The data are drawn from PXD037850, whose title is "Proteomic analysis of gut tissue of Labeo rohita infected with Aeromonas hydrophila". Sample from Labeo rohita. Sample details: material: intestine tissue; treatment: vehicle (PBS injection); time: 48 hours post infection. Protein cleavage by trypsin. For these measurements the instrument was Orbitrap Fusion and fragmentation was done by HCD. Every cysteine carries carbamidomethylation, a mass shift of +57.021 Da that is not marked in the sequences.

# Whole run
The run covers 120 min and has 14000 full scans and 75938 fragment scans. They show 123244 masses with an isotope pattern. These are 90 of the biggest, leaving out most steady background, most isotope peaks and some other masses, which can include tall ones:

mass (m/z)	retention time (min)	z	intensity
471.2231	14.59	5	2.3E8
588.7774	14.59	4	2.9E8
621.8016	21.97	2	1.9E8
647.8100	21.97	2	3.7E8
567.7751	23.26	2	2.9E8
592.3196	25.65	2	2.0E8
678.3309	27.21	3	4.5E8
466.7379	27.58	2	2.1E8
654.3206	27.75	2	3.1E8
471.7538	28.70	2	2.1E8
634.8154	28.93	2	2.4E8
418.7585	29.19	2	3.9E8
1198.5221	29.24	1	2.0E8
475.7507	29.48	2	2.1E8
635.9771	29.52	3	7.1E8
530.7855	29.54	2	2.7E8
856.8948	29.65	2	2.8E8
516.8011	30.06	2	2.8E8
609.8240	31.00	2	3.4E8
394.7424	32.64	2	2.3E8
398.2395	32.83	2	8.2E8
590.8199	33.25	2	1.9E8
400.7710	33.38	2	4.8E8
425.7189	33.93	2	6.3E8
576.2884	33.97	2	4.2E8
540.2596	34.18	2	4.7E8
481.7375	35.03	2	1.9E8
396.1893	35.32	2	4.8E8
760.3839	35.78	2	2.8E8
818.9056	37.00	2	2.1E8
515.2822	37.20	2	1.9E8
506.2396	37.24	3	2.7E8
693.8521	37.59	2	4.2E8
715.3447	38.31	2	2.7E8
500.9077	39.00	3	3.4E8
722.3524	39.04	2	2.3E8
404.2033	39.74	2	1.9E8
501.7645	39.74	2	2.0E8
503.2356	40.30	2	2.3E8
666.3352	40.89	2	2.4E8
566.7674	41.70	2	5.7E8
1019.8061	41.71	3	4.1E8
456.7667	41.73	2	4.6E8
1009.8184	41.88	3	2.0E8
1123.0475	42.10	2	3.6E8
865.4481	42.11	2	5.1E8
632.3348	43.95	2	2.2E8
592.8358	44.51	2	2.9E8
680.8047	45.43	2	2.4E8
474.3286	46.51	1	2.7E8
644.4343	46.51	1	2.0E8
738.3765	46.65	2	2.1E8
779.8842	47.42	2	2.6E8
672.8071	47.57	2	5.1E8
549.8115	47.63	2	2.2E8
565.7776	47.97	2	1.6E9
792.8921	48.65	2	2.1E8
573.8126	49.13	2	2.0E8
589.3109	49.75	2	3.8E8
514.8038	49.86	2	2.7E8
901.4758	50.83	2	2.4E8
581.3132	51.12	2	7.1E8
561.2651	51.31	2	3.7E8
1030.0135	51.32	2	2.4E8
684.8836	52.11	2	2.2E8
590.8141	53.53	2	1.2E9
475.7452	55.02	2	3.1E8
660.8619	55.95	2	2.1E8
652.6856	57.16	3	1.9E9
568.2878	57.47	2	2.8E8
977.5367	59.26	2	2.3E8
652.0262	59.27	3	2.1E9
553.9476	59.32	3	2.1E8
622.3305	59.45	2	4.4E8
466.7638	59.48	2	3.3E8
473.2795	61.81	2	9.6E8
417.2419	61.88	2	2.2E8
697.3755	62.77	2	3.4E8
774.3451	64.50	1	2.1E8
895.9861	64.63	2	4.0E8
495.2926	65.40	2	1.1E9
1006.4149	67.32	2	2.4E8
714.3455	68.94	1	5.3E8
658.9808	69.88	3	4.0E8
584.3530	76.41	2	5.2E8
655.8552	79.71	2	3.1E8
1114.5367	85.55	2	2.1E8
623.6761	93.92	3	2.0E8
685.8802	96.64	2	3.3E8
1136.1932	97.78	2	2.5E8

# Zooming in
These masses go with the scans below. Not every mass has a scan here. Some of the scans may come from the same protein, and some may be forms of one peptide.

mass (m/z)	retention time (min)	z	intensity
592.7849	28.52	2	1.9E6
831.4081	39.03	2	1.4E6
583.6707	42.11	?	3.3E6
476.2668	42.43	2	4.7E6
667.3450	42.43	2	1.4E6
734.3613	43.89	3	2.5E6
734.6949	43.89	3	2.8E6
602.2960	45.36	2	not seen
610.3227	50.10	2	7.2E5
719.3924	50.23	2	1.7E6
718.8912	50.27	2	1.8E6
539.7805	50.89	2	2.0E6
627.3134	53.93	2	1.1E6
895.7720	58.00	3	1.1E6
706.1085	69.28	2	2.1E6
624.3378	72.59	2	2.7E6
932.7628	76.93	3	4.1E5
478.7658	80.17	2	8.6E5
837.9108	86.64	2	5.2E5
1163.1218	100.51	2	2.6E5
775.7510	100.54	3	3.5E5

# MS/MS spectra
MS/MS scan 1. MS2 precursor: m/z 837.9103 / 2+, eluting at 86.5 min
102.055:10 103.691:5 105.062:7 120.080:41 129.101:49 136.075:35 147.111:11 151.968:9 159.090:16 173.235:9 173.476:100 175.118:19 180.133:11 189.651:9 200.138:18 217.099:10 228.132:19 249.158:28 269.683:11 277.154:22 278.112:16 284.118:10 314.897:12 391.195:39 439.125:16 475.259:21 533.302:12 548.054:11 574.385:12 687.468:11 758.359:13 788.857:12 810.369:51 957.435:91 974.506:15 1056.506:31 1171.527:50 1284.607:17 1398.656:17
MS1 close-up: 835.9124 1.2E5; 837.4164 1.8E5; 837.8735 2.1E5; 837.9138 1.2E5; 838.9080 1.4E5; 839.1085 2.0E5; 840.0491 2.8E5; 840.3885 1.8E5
Identified fragments:
175.118 → y1 +R
475.259 → y4 +VNS
810.369 → y7 +GYD
957.435 → y8 +F
1056.506 → y9 +V
1171.527 → y10 +D
1284.607 → y11 +L
1398.656 → y12 +N
277.154 → b2 +LY
391.195 → b3 +N
249.158 → a2
200.138 → internal NL-28
228.132 → internal NL
278.112 → internal YN
120.080 → imm. F
136.075 → imm. Y
Leading candidate: LYNLDVFGYDVNSR
How sure: 99%

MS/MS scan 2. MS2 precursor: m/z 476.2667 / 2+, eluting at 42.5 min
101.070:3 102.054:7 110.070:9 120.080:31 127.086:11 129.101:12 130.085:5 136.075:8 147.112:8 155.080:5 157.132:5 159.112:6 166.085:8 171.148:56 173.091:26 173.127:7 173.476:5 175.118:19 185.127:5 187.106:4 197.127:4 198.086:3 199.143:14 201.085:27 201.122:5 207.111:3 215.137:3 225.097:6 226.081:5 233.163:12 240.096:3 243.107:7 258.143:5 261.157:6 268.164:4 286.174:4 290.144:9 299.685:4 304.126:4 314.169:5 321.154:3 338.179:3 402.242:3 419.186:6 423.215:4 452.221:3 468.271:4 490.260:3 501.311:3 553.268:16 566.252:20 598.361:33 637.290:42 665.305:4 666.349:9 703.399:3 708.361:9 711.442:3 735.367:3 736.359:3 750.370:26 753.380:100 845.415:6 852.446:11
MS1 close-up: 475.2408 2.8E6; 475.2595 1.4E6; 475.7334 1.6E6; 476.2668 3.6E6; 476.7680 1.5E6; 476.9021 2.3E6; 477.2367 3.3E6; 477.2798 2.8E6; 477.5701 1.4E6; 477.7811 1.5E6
Identified fragments:
175.118 → y1 +R
338.179 → y2 +Y
452.221 → y3 +N
553.268 → y4 +T
666.349 → y5 +L
753.380 → y6 +S
852.446 → y7 +V
199.143 → b2 +VV
286.174 → b3 +S
321.154 → y2-17
735.367 → y6-18
736.359 → y6-17
268.164 → b3-18
171.148 → a2
136.075 → imm. Y
Leading candidate: VVSLTNYR
How sure: 99%
Likely also present: AEIAFEDR, 2+, precursor 475.73. Ions: b2 201.085, y2 290.144, b3 314.169, y3 419.186, y4 566.252, y5 637.290, y6 750.370

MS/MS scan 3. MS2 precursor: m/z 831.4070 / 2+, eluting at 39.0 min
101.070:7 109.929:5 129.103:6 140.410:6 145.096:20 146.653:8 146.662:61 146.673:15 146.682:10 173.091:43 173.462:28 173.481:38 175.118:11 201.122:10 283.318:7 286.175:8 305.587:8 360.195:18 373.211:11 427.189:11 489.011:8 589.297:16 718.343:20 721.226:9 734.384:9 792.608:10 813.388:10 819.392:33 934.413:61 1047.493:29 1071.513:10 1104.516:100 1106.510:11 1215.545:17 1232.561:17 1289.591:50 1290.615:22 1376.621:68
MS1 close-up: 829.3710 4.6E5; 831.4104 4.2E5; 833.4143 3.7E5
Identified fragments:
175.118 → y1 +R
360.195 → y3 +GQ
589.297 → y5 +TQ
718.343 → y6 +E
819.392 → y7 +T
934.413 → y8 +D
1047.493 → y9 +L
1104.516 → y10 +G
1232.561 → y11 +Q
1289.591 → y12 +G
1376.621 → y13 +S
173.091 → b2 +TA
286.175 → b3 +I
373.211 → b4 +S
1215.545 → y11-17
145.096 → a2
201.122 → internal IS
101.070 → imm. Q
Leading candidate: TAISGQGLDTETQGQR
How sure: 99%

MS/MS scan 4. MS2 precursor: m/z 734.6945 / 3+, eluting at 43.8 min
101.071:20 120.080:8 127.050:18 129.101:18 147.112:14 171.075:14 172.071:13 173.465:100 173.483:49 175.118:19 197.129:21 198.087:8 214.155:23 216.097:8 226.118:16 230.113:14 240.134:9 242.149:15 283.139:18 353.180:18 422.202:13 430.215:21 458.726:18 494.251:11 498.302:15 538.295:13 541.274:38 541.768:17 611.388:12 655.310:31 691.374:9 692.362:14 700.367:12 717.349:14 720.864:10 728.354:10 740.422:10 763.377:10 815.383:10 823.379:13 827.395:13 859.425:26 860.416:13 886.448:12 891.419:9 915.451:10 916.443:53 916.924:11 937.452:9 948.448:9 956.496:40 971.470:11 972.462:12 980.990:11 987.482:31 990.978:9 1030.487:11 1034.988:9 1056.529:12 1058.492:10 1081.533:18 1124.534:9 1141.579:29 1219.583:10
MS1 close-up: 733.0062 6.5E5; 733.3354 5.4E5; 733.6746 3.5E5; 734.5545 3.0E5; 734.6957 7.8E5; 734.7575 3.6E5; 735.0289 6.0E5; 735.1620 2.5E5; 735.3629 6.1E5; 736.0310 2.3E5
Identified fragments:
147.112 → y1 +K
498.302 → y4 +THL
611.388 → y5 +I
740.422 → y6 +E
956.496 → y8 +SE
1141.579 → y10 +GQ
823.379 → y15^2+
916.443 → y17^2+ +SV
242.149 → b2 +QL
129.101 → y1-18
1124.534 → y10-17
971.470 → y18-18^2+
353.180 → b3-17
538.295 → b5-18
827.395 → b8-18
101.071 → a1
214.155 → a2
728.354 → precursor-18^3+
Leading candidate: QLQSVSSDSQGQSEEITHLK selected as M+1
How sure: 90%

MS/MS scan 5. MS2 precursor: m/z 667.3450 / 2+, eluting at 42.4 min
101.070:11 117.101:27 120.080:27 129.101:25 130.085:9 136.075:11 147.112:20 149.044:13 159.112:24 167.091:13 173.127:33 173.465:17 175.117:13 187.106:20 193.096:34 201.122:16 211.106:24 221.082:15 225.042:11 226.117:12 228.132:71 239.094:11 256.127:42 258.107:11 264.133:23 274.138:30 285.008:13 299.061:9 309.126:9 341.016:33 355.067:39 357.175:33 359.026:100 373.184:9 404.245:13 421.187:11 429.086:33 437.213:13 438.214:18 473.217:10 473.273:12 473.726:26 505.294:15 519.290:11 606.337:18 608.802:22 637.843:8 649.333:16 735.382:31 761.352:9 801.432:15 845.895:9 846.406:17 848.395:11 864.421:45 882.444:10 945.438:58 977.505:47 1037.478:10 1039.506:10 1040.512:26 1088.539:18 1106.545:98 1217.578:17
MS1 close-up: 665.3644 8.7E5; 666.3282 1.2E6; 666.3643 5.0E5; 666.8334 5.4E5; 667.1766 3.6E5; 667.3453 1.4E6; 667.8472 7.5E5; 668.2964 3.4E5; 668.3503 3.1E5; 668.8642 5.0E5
Identified fragments:
147.112 → y1 +K
404.245 → y4 +GSL
505.294 → y5 +T
606.337 → y6 +T
735.382 → y7 +E
864.421 → y8 +E
977.505 → y9 +L
1106.545 → y10 +E
228.132 → b2 +VQ
357.175 → b3 +E
129.101 → y1-18
130.085 → y1-17
846.406 → y8-18
1088.539 → y10-18
1217.578 → y11-17
608.802 → y11-18^2+
211.106 → b2-17
473.217 → internal LEET
101.070 → imm. Q
Leading candidate: VQELEETTGSLK
How sure: 99%

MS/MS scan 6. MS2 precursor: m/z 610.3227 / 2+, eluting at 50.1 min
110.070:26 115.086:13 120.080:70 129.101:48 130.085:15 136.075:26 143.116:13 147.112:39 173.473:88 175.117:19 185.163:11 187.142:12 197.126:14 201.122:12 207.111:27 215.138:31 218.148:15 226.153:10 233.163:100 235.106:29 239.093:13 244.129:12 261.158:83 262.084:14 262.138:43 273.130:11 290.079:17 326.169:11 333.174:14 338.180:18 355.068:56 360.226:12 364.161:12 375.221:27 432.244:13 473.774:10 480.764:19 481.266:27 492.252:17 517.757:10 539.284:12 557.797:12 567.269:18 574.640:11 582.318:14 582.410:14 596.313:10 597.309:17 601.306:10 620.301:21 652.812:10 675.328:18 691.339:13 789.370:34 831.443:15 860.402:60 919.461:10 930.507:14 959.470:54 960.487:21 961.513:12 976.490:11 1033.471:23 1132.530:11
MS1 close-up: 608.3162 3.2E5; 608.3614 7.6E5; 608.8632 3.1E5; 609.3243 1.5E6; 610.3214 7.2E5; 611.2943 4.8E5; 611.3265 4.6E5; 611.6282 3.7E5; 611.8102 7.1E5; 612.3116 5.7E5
Identified fragments:
147.112 → y1 +K
218.148 → y2 +A
333.174 → y3 +D
432.244 → y4 +V
675.328 → y7 +GAD
789.370 → y8 +N
860.402 → y9 +A
959.470 → y10 +V
261.158 → b2 +FL
360.226 → b3 +V
129.101 → y1-18
130.085 → y1-17
201.122 → y2-17
233.163 → a2
601.306 → precursor-18^2+
120.080 → imm. F
Leading candidate: FLVANGADVDAK
How sure: 99%

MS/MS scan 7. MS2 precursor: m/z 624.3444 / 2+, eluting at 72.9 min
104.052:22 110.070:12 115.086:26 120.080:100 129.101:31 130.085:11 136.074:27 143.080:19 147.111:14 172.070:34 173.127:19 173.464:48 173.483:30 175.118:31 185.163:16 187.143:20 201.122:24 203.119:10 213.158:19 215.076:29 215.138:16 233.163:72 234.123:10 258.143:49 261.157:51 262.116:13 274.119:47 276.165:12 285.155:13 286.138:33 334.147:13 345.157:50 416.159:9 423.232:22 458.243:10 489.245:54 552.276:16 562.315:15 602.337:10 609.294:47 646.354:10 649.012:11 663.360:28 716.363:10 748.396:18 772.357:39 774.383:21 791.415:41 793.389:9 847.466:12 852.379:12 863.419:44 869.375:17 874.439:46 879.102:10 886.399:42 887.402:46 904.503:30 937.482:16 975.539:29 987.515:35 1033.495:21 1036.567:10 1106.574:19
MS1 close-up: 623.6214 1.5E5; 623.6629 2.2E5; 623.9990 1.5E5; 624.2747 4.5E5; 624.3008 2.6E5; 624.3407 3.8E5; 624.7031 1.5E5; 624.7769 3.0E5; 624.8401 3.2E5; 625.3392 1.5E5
Identified fragments:
147.111 → y1 +K
489.245 → y5
602.337 → y6 +L
716.363 → y7 +N
874.439 → y9 +GT
261.157 → b2 +LF
646.354 → b6
987.515 → b9 +LPM
129.101 → y1-18
130.085 → y1-17
233.163 → a2
104.052 → imm. M
120.080 → imm. F
Leading candidate: LFLGTNLPMGGK
How sure: 99%

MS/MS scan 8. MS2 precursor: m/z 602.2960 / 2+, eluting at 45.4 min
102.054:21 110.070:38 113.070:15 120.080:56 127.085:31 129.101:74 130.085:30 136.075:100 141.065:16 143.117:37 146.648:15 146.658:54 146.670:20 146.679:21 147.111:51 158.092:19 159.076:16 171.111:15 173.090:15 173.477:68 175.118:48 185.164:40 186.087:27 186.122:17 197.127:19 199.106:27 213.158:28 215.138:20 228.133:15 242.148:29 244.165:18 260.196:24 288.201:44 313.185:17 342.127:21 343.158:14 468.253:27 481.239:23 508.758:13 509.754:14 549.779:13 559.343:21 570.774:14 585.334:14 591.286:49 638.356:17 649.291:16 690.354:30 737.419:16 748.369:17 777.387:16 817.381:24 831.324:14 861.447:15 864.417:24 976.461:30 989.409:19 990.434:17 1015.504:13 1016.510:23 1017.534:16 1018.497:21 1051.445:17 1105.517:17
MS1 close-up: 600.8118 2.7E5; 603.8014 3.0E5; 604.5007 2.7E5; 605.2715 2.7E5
Identified fragments:
175.118 → y1 +R
288.201 → y2 +L
591.286 → y5 +GMD
690.354 → y6 +V
777.387 → y7 +S
864.417 → y8 +S
481.239 → y9^2+ +P
1018.497 → y10 +G
509.754 → y10^2+
186.087 → b2 +AN
158.092 → a2
Leading candidate: ANGPSSVGMDLR
How sure: 95%

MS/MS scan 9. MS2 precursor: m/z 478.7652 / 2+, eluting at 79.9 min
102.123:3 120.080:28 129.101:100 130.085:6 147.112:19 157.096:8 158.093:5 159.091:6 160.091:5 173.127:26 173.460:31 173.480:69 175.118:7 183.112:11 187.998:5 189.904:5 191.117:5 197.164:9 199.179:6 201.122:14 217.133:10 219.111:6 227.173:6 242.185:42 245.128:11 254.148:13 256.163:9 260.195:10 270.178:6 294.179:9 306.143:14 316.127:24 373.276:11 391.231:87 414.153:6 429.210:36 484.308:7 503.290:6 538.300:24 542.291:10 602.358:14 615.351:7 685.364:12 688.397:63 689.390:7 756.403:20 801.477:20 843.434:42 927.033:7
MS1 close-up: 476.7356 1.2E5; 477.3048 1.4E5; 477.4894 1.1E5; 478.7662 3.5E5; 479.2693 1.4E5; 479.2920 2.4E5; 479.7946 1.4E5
Identified fragments:
147.112 → y1 +K
294.179 → y2 +F
391.231 → y3 +P
538.300 → y4 +F
685.364 → y5 +F
756.403 → y6 +A
843.434 → y7 +S
201.122 → b2 +LS
129.101 → y1-18
130.085 → y1-17
183.112 → b2-18
254.148 → b3-18
173.127 → a2
306.143 → internal SAF
120.080 → imm. F
Leading candidate: LSAFFPFK
How sure: 99%

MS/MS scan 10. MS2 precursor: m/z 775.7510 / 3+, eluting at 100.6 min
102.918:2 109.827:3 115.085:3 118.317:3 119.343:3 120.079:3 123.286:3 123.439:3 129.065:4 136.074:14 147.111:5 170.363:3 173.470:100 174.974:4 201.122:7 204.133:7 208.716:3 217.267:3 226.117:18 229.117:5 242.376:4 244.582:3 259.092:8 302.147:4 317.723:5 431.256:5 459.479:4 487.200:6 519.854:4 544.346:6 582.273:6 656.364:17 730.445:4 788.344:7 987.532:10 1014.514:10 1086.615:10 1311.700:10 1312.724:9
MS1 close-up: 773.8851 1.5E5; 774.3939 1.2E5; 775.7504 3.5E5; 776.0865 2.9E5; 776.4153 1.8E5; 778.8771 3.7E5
Identified fragments:
147.111 → y1 +K
204.133 → y2 +G
431.256 → y4 +NL
544.346 → y5 +L
730.445 → y7 +SV
987.532 → y9 +EQ
1086.615 → y10 +V
1311.700 → y12 +PQ
656.364 → y12^2+
229.117 → b2 +EV
487.200 → b4 +EE
788.344 → b7 +IGM
1014.514 → b9 +LL
582.273 → b5-18
201.122 → a2
Leading candidate: EVEEIGMLLPQVEQSVLNLGK
How sure: 99%

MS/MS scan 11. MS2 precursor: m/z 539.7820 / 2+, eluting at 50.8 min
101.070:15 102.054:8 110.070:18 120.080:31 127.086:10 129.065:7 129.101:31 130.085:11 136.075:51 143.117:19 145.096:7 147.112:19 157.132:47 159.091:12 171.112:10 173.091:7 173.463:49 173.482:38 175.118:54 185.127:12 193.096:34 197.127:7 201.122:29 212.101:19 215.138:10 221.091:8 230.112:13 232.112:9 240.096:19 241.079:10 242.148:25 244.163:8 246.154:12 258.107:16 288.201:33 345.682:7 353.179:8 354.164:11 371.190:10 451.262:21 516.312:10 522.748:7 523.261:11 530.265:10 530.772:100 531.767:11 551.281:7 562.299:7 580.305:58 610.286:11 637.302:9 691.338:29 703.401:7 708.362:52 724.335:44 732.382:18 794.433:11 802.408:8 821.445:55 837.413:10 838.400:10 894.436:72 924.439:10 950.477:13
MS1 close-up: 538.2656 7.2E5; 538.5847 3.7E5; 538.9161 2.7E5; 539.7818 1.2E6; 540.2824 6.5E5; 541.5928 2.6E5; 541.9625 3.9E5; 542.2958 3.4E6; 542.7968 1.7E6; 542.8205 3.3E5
Identified fragments:
175.118 → y1 +R
288.201 → y2 +L
451.262 → y3 +Y
580.305 → y4 +E
708.362 → y5 +Q
821.445 → y6 +L
258.107 → b2 +QE
371.190 → b3 +L
562.299 → y4-18
691.338 → y5-17
345.682 → y5-18^2+
240.096 → b2-18
241.079 → b2-17
353.179 → b3-18
354.164 → b3-17
101.070 → a1
230.112 → a2
530.772 → precursor-18^2+
242.148 → internal LQ
102.054 → imm. E
136.075 → imm. Y
Leading candidate: QELQEYLR
How sure: 99%

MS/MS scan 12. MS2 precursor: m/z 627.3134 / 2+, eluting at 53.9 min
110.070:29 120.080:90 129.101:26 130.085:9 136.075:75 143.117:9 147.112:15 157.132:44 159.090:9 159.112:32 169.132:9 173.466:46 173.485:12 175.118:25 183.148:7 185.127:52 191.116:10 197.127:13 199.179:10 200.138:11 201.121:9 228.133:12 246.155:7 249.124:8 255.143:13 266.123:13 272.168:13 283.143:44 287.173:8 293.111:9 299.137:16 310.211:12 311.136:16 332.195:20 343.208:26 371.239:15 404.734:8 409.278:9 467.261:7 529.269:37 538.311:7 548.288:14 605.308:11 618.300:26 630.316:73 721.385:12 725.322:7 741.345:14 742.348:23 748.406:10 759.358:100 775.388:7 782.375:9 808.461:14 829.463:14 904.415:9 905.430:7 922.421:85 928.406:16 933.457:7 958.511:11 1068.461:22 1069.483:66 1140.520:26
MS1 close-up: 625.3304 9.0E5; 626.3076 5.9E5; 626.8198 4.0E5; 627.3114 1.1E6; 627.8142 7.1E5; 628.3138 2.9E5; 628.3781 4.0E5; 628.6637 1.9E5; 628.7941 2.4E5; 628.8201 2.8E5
Identified fragments:
175.118 → y1 +R
272.168 → y2 +P
343.208 → y3 +A
529.269 → y5 +GE
630.316 → y6 +T
759.358 → y7 +E
922.421 → y8 +Y
1069.483 → y9 +F
1140.520 → y10 +A
185.127 → b2 +LA
332.195 → b3 +F
255.143 → y2-17
741.345 → y7-18
904.415 → y8-18
157.132 → a2
618.300 → precursor-18^2+
283.143 → internal FY-28
293.111 → internal YE
311.136 → internal FY
120.080 → imm. F
136.075 → imm. Y
Leading candidate: LAFYETGEAPR
How sure: 99%

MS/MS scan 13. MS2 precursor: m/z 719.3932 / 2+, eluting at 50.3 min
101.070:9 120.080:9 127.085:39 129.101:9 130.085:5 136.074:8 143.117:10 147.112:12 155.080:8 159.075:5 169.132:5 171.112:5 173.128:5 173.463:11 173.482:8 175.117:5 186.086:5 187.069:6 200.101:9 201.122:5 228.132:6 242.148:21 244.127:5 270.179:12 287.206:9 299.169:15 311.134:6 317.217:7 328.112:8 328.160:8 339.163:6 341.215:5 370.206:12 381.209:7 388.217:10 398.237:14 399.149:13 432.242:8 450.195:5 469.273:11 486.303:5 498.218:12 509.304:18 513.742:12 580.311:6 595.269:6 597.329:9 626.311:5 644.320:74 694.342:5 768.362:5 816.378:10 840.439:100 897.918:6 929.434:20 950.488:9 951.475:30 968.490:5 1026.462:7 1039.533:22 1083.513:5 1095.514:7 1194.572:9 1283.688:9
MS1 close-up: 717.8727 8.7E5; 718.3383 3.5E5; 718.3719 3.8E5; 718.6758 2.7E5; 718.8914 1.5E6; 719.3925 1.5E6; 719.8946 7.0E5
Identified fragments:
147.112 → y1 +K
317.217 → y3 +AV
432.242 → y4 +D
644.320 → y6 +PD
840.439 → y8 +PV
968.490 → y9 +Q
1039.533 → y10 +A
270.179 → b3 +VGL
398.237 → b4 +Q
469.273 → b5 +A
597.329 → b6 +Q
130.085 → y1-17
626.311 → y6-18
950.488 → y9-18
951.475 → y9-17
381.209 → b4-17
129.101 → a2
143.117 → internal GL-28
159.075 → internal DA-28
171.112 → internal GL
187.069 → internal DA
200.101 → internal QA
242.148 → internal LQ
299.169 → internal GLQ
328.112 → internal PDD
328.160 → internal QAQ
370.206 → internal GLQA
399.149 → internal PDDA
498.218 → internal PDDAV
595.269 → internal PVPDDA
101.070 → imm. Q
Leading candidate: VGLQAQPVPDDAVK selected as M+1
How sure: 99%

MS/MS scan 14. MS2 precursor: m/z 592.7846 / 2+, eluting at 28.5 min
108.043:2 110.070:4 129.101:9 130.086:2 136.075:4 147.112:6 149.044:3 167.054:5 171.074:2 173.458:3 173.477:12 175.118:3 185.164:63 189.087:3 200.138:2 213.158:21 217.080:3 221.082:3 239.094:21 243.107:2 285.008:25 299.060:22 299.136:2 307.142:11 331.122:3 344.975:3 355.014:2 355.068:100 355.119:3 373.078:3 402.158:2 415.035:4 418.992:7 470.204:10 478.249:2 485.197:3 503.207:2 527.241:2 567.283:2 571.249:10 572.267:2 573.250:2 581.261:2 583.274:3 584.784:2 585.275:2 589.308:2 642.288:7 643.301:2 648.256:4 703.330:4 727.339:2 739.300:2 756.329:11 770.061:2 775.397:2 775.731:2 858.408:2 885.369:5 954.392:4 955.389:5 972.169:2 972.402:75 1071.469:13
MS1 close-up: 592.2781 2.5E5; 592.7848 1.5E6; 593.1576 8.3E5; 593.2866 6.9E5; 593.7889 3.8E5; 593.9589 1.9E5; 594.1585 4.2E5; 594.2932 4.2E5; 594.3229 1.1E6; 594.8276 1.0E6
Identified fragments:
147.112 → y1 +K
307.142 → y2 +C
470.204 → y3 +Y
571.249 → y4 +T
642.288 → y5 +A
756.329 → y6 +N
885.369 → y7 +E
972.402 → y8 +S
1071.469 → y9 +V
213.158 → b2 +IV
129.101 → y1-18
130.086 → y1-17
739.300 → y6-17
954.392 → y8-18
185.164 → a2
189.087 → internal SE-28
217.080 → internal SE
331.122 → internal SEN
402.158 → internal SENA
136.075 → imm. Y
955.389 → y8-18 iso1
Leading candidate: IVSENATYCK
How sure: 99%

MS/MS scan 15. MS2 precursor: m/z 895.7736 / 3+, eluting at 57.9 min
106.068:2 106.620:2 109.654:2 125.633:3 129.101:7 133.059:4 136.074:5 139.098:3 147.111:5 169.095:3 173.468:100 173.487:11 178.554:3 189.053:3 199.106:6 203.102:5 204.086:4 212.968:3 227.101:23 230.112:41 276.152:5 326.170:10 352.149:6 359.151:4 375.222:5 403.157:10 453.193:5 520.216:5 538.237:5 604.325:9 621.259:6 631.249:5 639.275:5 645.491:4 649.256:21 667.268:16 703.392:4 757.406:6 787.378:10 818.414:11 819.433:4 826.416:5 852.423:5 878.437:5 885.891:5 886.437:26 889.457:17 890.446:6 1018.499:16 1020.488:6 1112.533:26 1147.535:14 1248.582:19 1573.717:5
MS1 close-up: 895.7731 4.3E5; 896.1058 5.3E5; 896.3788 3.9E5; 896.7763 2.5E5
Identified fragments:
147.111 → y1 +K
276.152 → y2 +E
375.222 → y3 +V
604.325 → y5 +TQ
703.392 → y6 +V
818.414 → y7 +D
889.457 → y8 +A
1018.499 → y9 +E
1147.535 → y10 +E
1248.582 → y11 +T
1573.717 → y14 +PEV
787.378 → y14^2+
757.406 → b7
886.437 → b8 +E
1112.533 → b10 +PE
129.101 → y1-18
326.170 → internal PEV
453.193 → internal EPEP
Leading candidate: KIDTVEAEPEPEVTEEADVTQVEK
How sure: 99%

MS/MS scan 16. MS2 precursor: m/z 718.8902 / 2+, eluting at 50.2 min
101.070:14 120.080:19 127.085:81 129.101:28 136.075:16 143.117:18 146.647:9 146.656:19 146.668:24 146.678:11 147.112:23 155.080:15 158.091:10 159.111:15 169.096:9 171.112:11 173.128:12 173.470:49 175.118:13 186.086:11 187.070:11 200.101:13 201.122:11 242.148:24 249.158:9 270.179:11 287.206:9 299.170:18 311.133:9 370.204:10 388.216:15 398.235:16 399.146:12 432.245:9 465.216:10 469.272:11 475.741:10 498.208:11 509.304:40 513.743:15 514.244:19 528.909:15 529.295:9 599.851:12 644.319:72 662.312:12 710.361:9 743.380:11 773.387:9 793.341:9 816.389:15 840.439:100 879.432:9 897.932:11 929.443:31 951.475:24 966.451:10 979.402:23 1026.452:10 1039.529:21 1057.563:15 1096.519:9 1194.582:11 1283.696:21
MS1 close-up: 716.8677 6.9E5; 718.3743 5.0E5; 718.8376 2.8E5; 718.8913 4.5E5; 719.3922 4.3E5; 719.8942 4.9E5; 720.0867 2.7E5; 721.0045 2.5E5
Identified fragments:
147.112 → y1 +K
432.245 → y4 +DAV
644.319 → y6 +PD
743.380 → y7 +V
840.439 → y8 +P
1039.529 → y10 +AQ
270.179 → b3 +VGL
398.235 → b4 +Q
469.272 → b5 +A
951.475 → y9-17
475.741 → y9-18^2+
129.101 → a2
299.170 → internal GLQ
370.204 → internal GLQA
399.146 → internal PDDA
101.070 → imm. Q
Leading candidate: VGLQAQPVPDDAVK
How sure: 99%

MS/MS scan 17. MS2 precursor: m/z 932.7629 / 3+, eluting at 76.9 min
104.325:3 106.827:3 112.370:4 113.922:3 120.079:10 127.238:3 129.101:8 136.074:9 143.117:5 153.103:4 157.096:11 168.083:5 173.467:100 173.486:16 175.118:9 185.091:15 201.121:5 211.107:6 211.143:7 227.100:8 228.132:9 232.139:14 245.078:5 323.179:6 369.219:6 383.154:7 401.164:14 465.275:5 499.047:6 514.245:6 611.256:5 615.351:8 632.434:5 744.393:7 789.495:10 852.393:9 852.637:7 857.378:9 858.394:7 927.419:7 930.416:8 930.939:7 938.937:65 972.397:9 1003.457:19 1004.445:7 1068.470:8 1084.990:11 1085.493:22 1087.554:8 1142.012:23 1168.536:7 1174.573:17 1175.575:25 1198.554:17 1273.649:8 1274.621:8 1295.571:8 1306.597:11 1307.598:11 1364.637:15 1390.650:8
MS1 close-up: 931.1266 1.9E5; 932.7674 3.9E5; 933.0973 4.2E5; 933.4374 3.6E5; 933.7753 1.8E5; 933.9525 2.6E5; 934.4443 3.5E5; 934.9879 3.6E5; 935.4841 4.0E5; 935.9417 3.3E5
Identified fragments:
175.118 → y1 +R
232.139 → y2 +G
857.378 → y7
972.397 → y8 +D
938.937 → y16^2+
1003.457 → y17^2+ +E
1084.990 → y18^2+ +Y
1142.012 → y19^2+ +N
1198.554 → y20^2+ +L
1306.597 → y22^2+ +SE
185.091 → b2 +SP
401.164 → b4 +SE
514.245 → b5 +L
383.154 → b4-18
1295.571 → b12-17
157.096 → a2
120.079 → imm. F
136.074 → imm. Y
1085.493 → y18^2+ iso1
Leading candidate: SPSELNYEPPTPLRQDDFFSEDGR
How sure: 90%

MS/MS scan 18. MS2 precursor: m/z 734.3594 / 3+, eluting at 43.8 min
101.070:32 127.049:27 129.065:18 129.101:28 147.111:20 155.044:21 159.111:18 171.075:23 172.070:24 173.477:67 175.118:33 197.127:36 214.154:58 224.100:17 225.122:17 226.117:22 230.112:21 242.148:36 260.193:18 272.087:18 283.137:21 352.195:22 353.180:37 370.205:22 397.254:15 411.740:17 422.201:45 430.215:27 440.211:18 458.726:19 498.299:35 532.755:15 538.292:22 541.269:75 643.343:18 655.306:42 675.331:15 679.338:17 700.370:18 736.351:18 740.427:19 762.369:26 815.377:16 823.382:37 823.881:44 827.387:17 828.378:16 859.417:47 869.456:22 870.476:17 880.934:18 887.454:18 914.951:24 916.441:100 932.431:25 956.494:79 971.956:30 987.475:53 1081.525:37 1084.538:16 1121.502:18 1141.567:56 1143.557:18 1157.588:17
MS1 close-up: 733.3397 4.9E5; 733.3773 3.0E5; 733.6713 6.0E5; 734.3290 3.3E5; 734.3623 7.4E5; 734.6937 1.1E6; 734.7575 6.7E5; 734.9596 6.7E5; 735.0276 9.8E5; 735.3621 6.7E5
Identified fragments:
147.111 → y1 +K
260.193 → y2 +L
397.254 → y3 +H
498.299 → y4 +T
740.427 → y6 +EI
869.456 → y7 +E
956.494 → y8 +S
1084.538 → y9 +Q
1141.567 → y10 +G
736.351 → y13^2+ +DSQ
823.382 → y15^2+ +SS
916.441 → y17^2+ +SV
242.148 → b2 +QL
370.205 → b3 +Q
643.343 → b6 +SVS
932.431 → b9 +SDS
129.101 → y1-18
971.956 → y18-17^2+
225.122 → b2-17
352.195 → b3-18
353.180 → b3-17
440.211 → b4-17
538.292 → b5-18
827.387 → b8-18
828.378 → b8-17
101.070 → a1
214.154 → a2
823.881 → y15^2+ iso1
Leading candidate: QLQSVSSDSQGQSEEITHLK
How sure: 99%

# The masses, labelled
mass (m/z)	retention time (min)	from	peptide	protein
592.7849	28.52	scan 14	IVSENATYCK	Nucleolar protein 56 (A0ABQ8LLH3)
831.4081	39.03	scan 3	TAISGQGLDTETQGQR	Ankyrin-3-like isoform X5 (A0A498NCQ5)
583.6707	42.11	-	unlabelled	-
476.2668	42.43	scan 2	VVSLTNYR	Nucleolar protein 56 (A0ABQ8LLH3)
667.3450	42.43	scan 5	VQELEETTGSLK	Ribosome-binding protein 1 (A0ABQ8M6X8)
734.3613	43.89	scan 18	QLQSVSSDSQGQSEEITHLK	Ribosome-binding protein 1 (A0ABQ8M6X8)
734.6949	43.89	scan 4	QLQSVSSDSQGQSEEITHLK selected as M+1	Ribosome-binding protein 1 (A0ABQ8M6X8)
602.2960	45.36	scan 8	ANGPSSVGMDLR	Neutral alpha-glucosidase C (A0ABQ8LVA7)
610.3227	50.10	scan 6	FLVANGADVDAK	Ankyrin-3-like isoform X5 (A0A498NCQ5)
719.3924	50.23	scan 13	VGLQAQPVPDDAVK selected as M+1	Ankyrin-3-like isoform X5 (A0A498NCQ5)
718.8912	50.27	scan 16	VGLQAQPVPDDAVK	Ankyrin-3-like isoform X5 (A0A498NCQ5)
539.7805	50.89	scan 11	QELQEYLR	Nucleolar protein 56 (A0ABQ8LLH3)
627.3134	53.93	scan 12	LAFYETGEAPR	Nucleolar protein 56 (A0ABQ8LLH3)
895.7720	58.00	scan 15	KIDTVEAEPEPEVTEEADVTQVEK	Nucleolar protein 56 (A0ABQ8LLH3)
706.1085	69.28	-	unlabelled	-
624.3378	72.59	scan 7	LFLGTNLPMGGK	Nucleolar protein 56 (A0ABQ8LLH3)
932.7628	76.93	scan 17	SPSELNYEPPTPLRQDDFFSEDGR	Ankyrin-3-like isoform X5 (A0A498NCQ5)
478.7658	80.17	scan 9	LSAFFPFK	Nucleolar protein 56 (A0ABQ8LLH3)
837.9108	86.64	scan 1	LYNLDVFGYDVNSR	Neutral alpha-glucosidase C (A0ABQ8LVA7)
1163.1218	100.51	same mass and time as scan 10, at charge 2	EVEEIGMLLPQVEQSVLNLGK	Nucleolar protein 56 (A0ABQ8LLH3)
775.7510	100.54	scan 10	EVEEIGMLLPQVEQSVLNLGK	Nucleolar protein 56 (A0ABQ8LLH3)

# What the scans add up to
- Scans 1 and 8: 2 peptides of Neutral alpha-glucosidase C (H4Q32_011310, A0ABQ8LVA7). These scans cover residues 196-207 and 237-250 of its 711 residues.
- Scans 2, 7, 9, 10, 11, 12, 14 and 15: 8 peptides of Nucleolar protein 56 (H4Q32_019624, A0ABQ8LLH3). These scans cover residues 21-41, 48-55, 78-89, 204-213, 272-287, 407-417 and 510-533 of its 545 residues.
- Scans 3, 6, 13, 16 and 17: 4 peptides of Ankyrin-3-like isoform X5 (ROHU_005226, A0A498NCQ5). These scans cover residues 466-477, 1168-1181, 2815-2838 and 3011-3026 of its 3178 residues.
- Scans 4, 5 and 18: 2 peptides of Ribosome-binding protein 1 (H4Q32_009392, A0ABQ8M6X8). These scans cover residues 1015-1026 and 1049-1068 of its 1237 residues.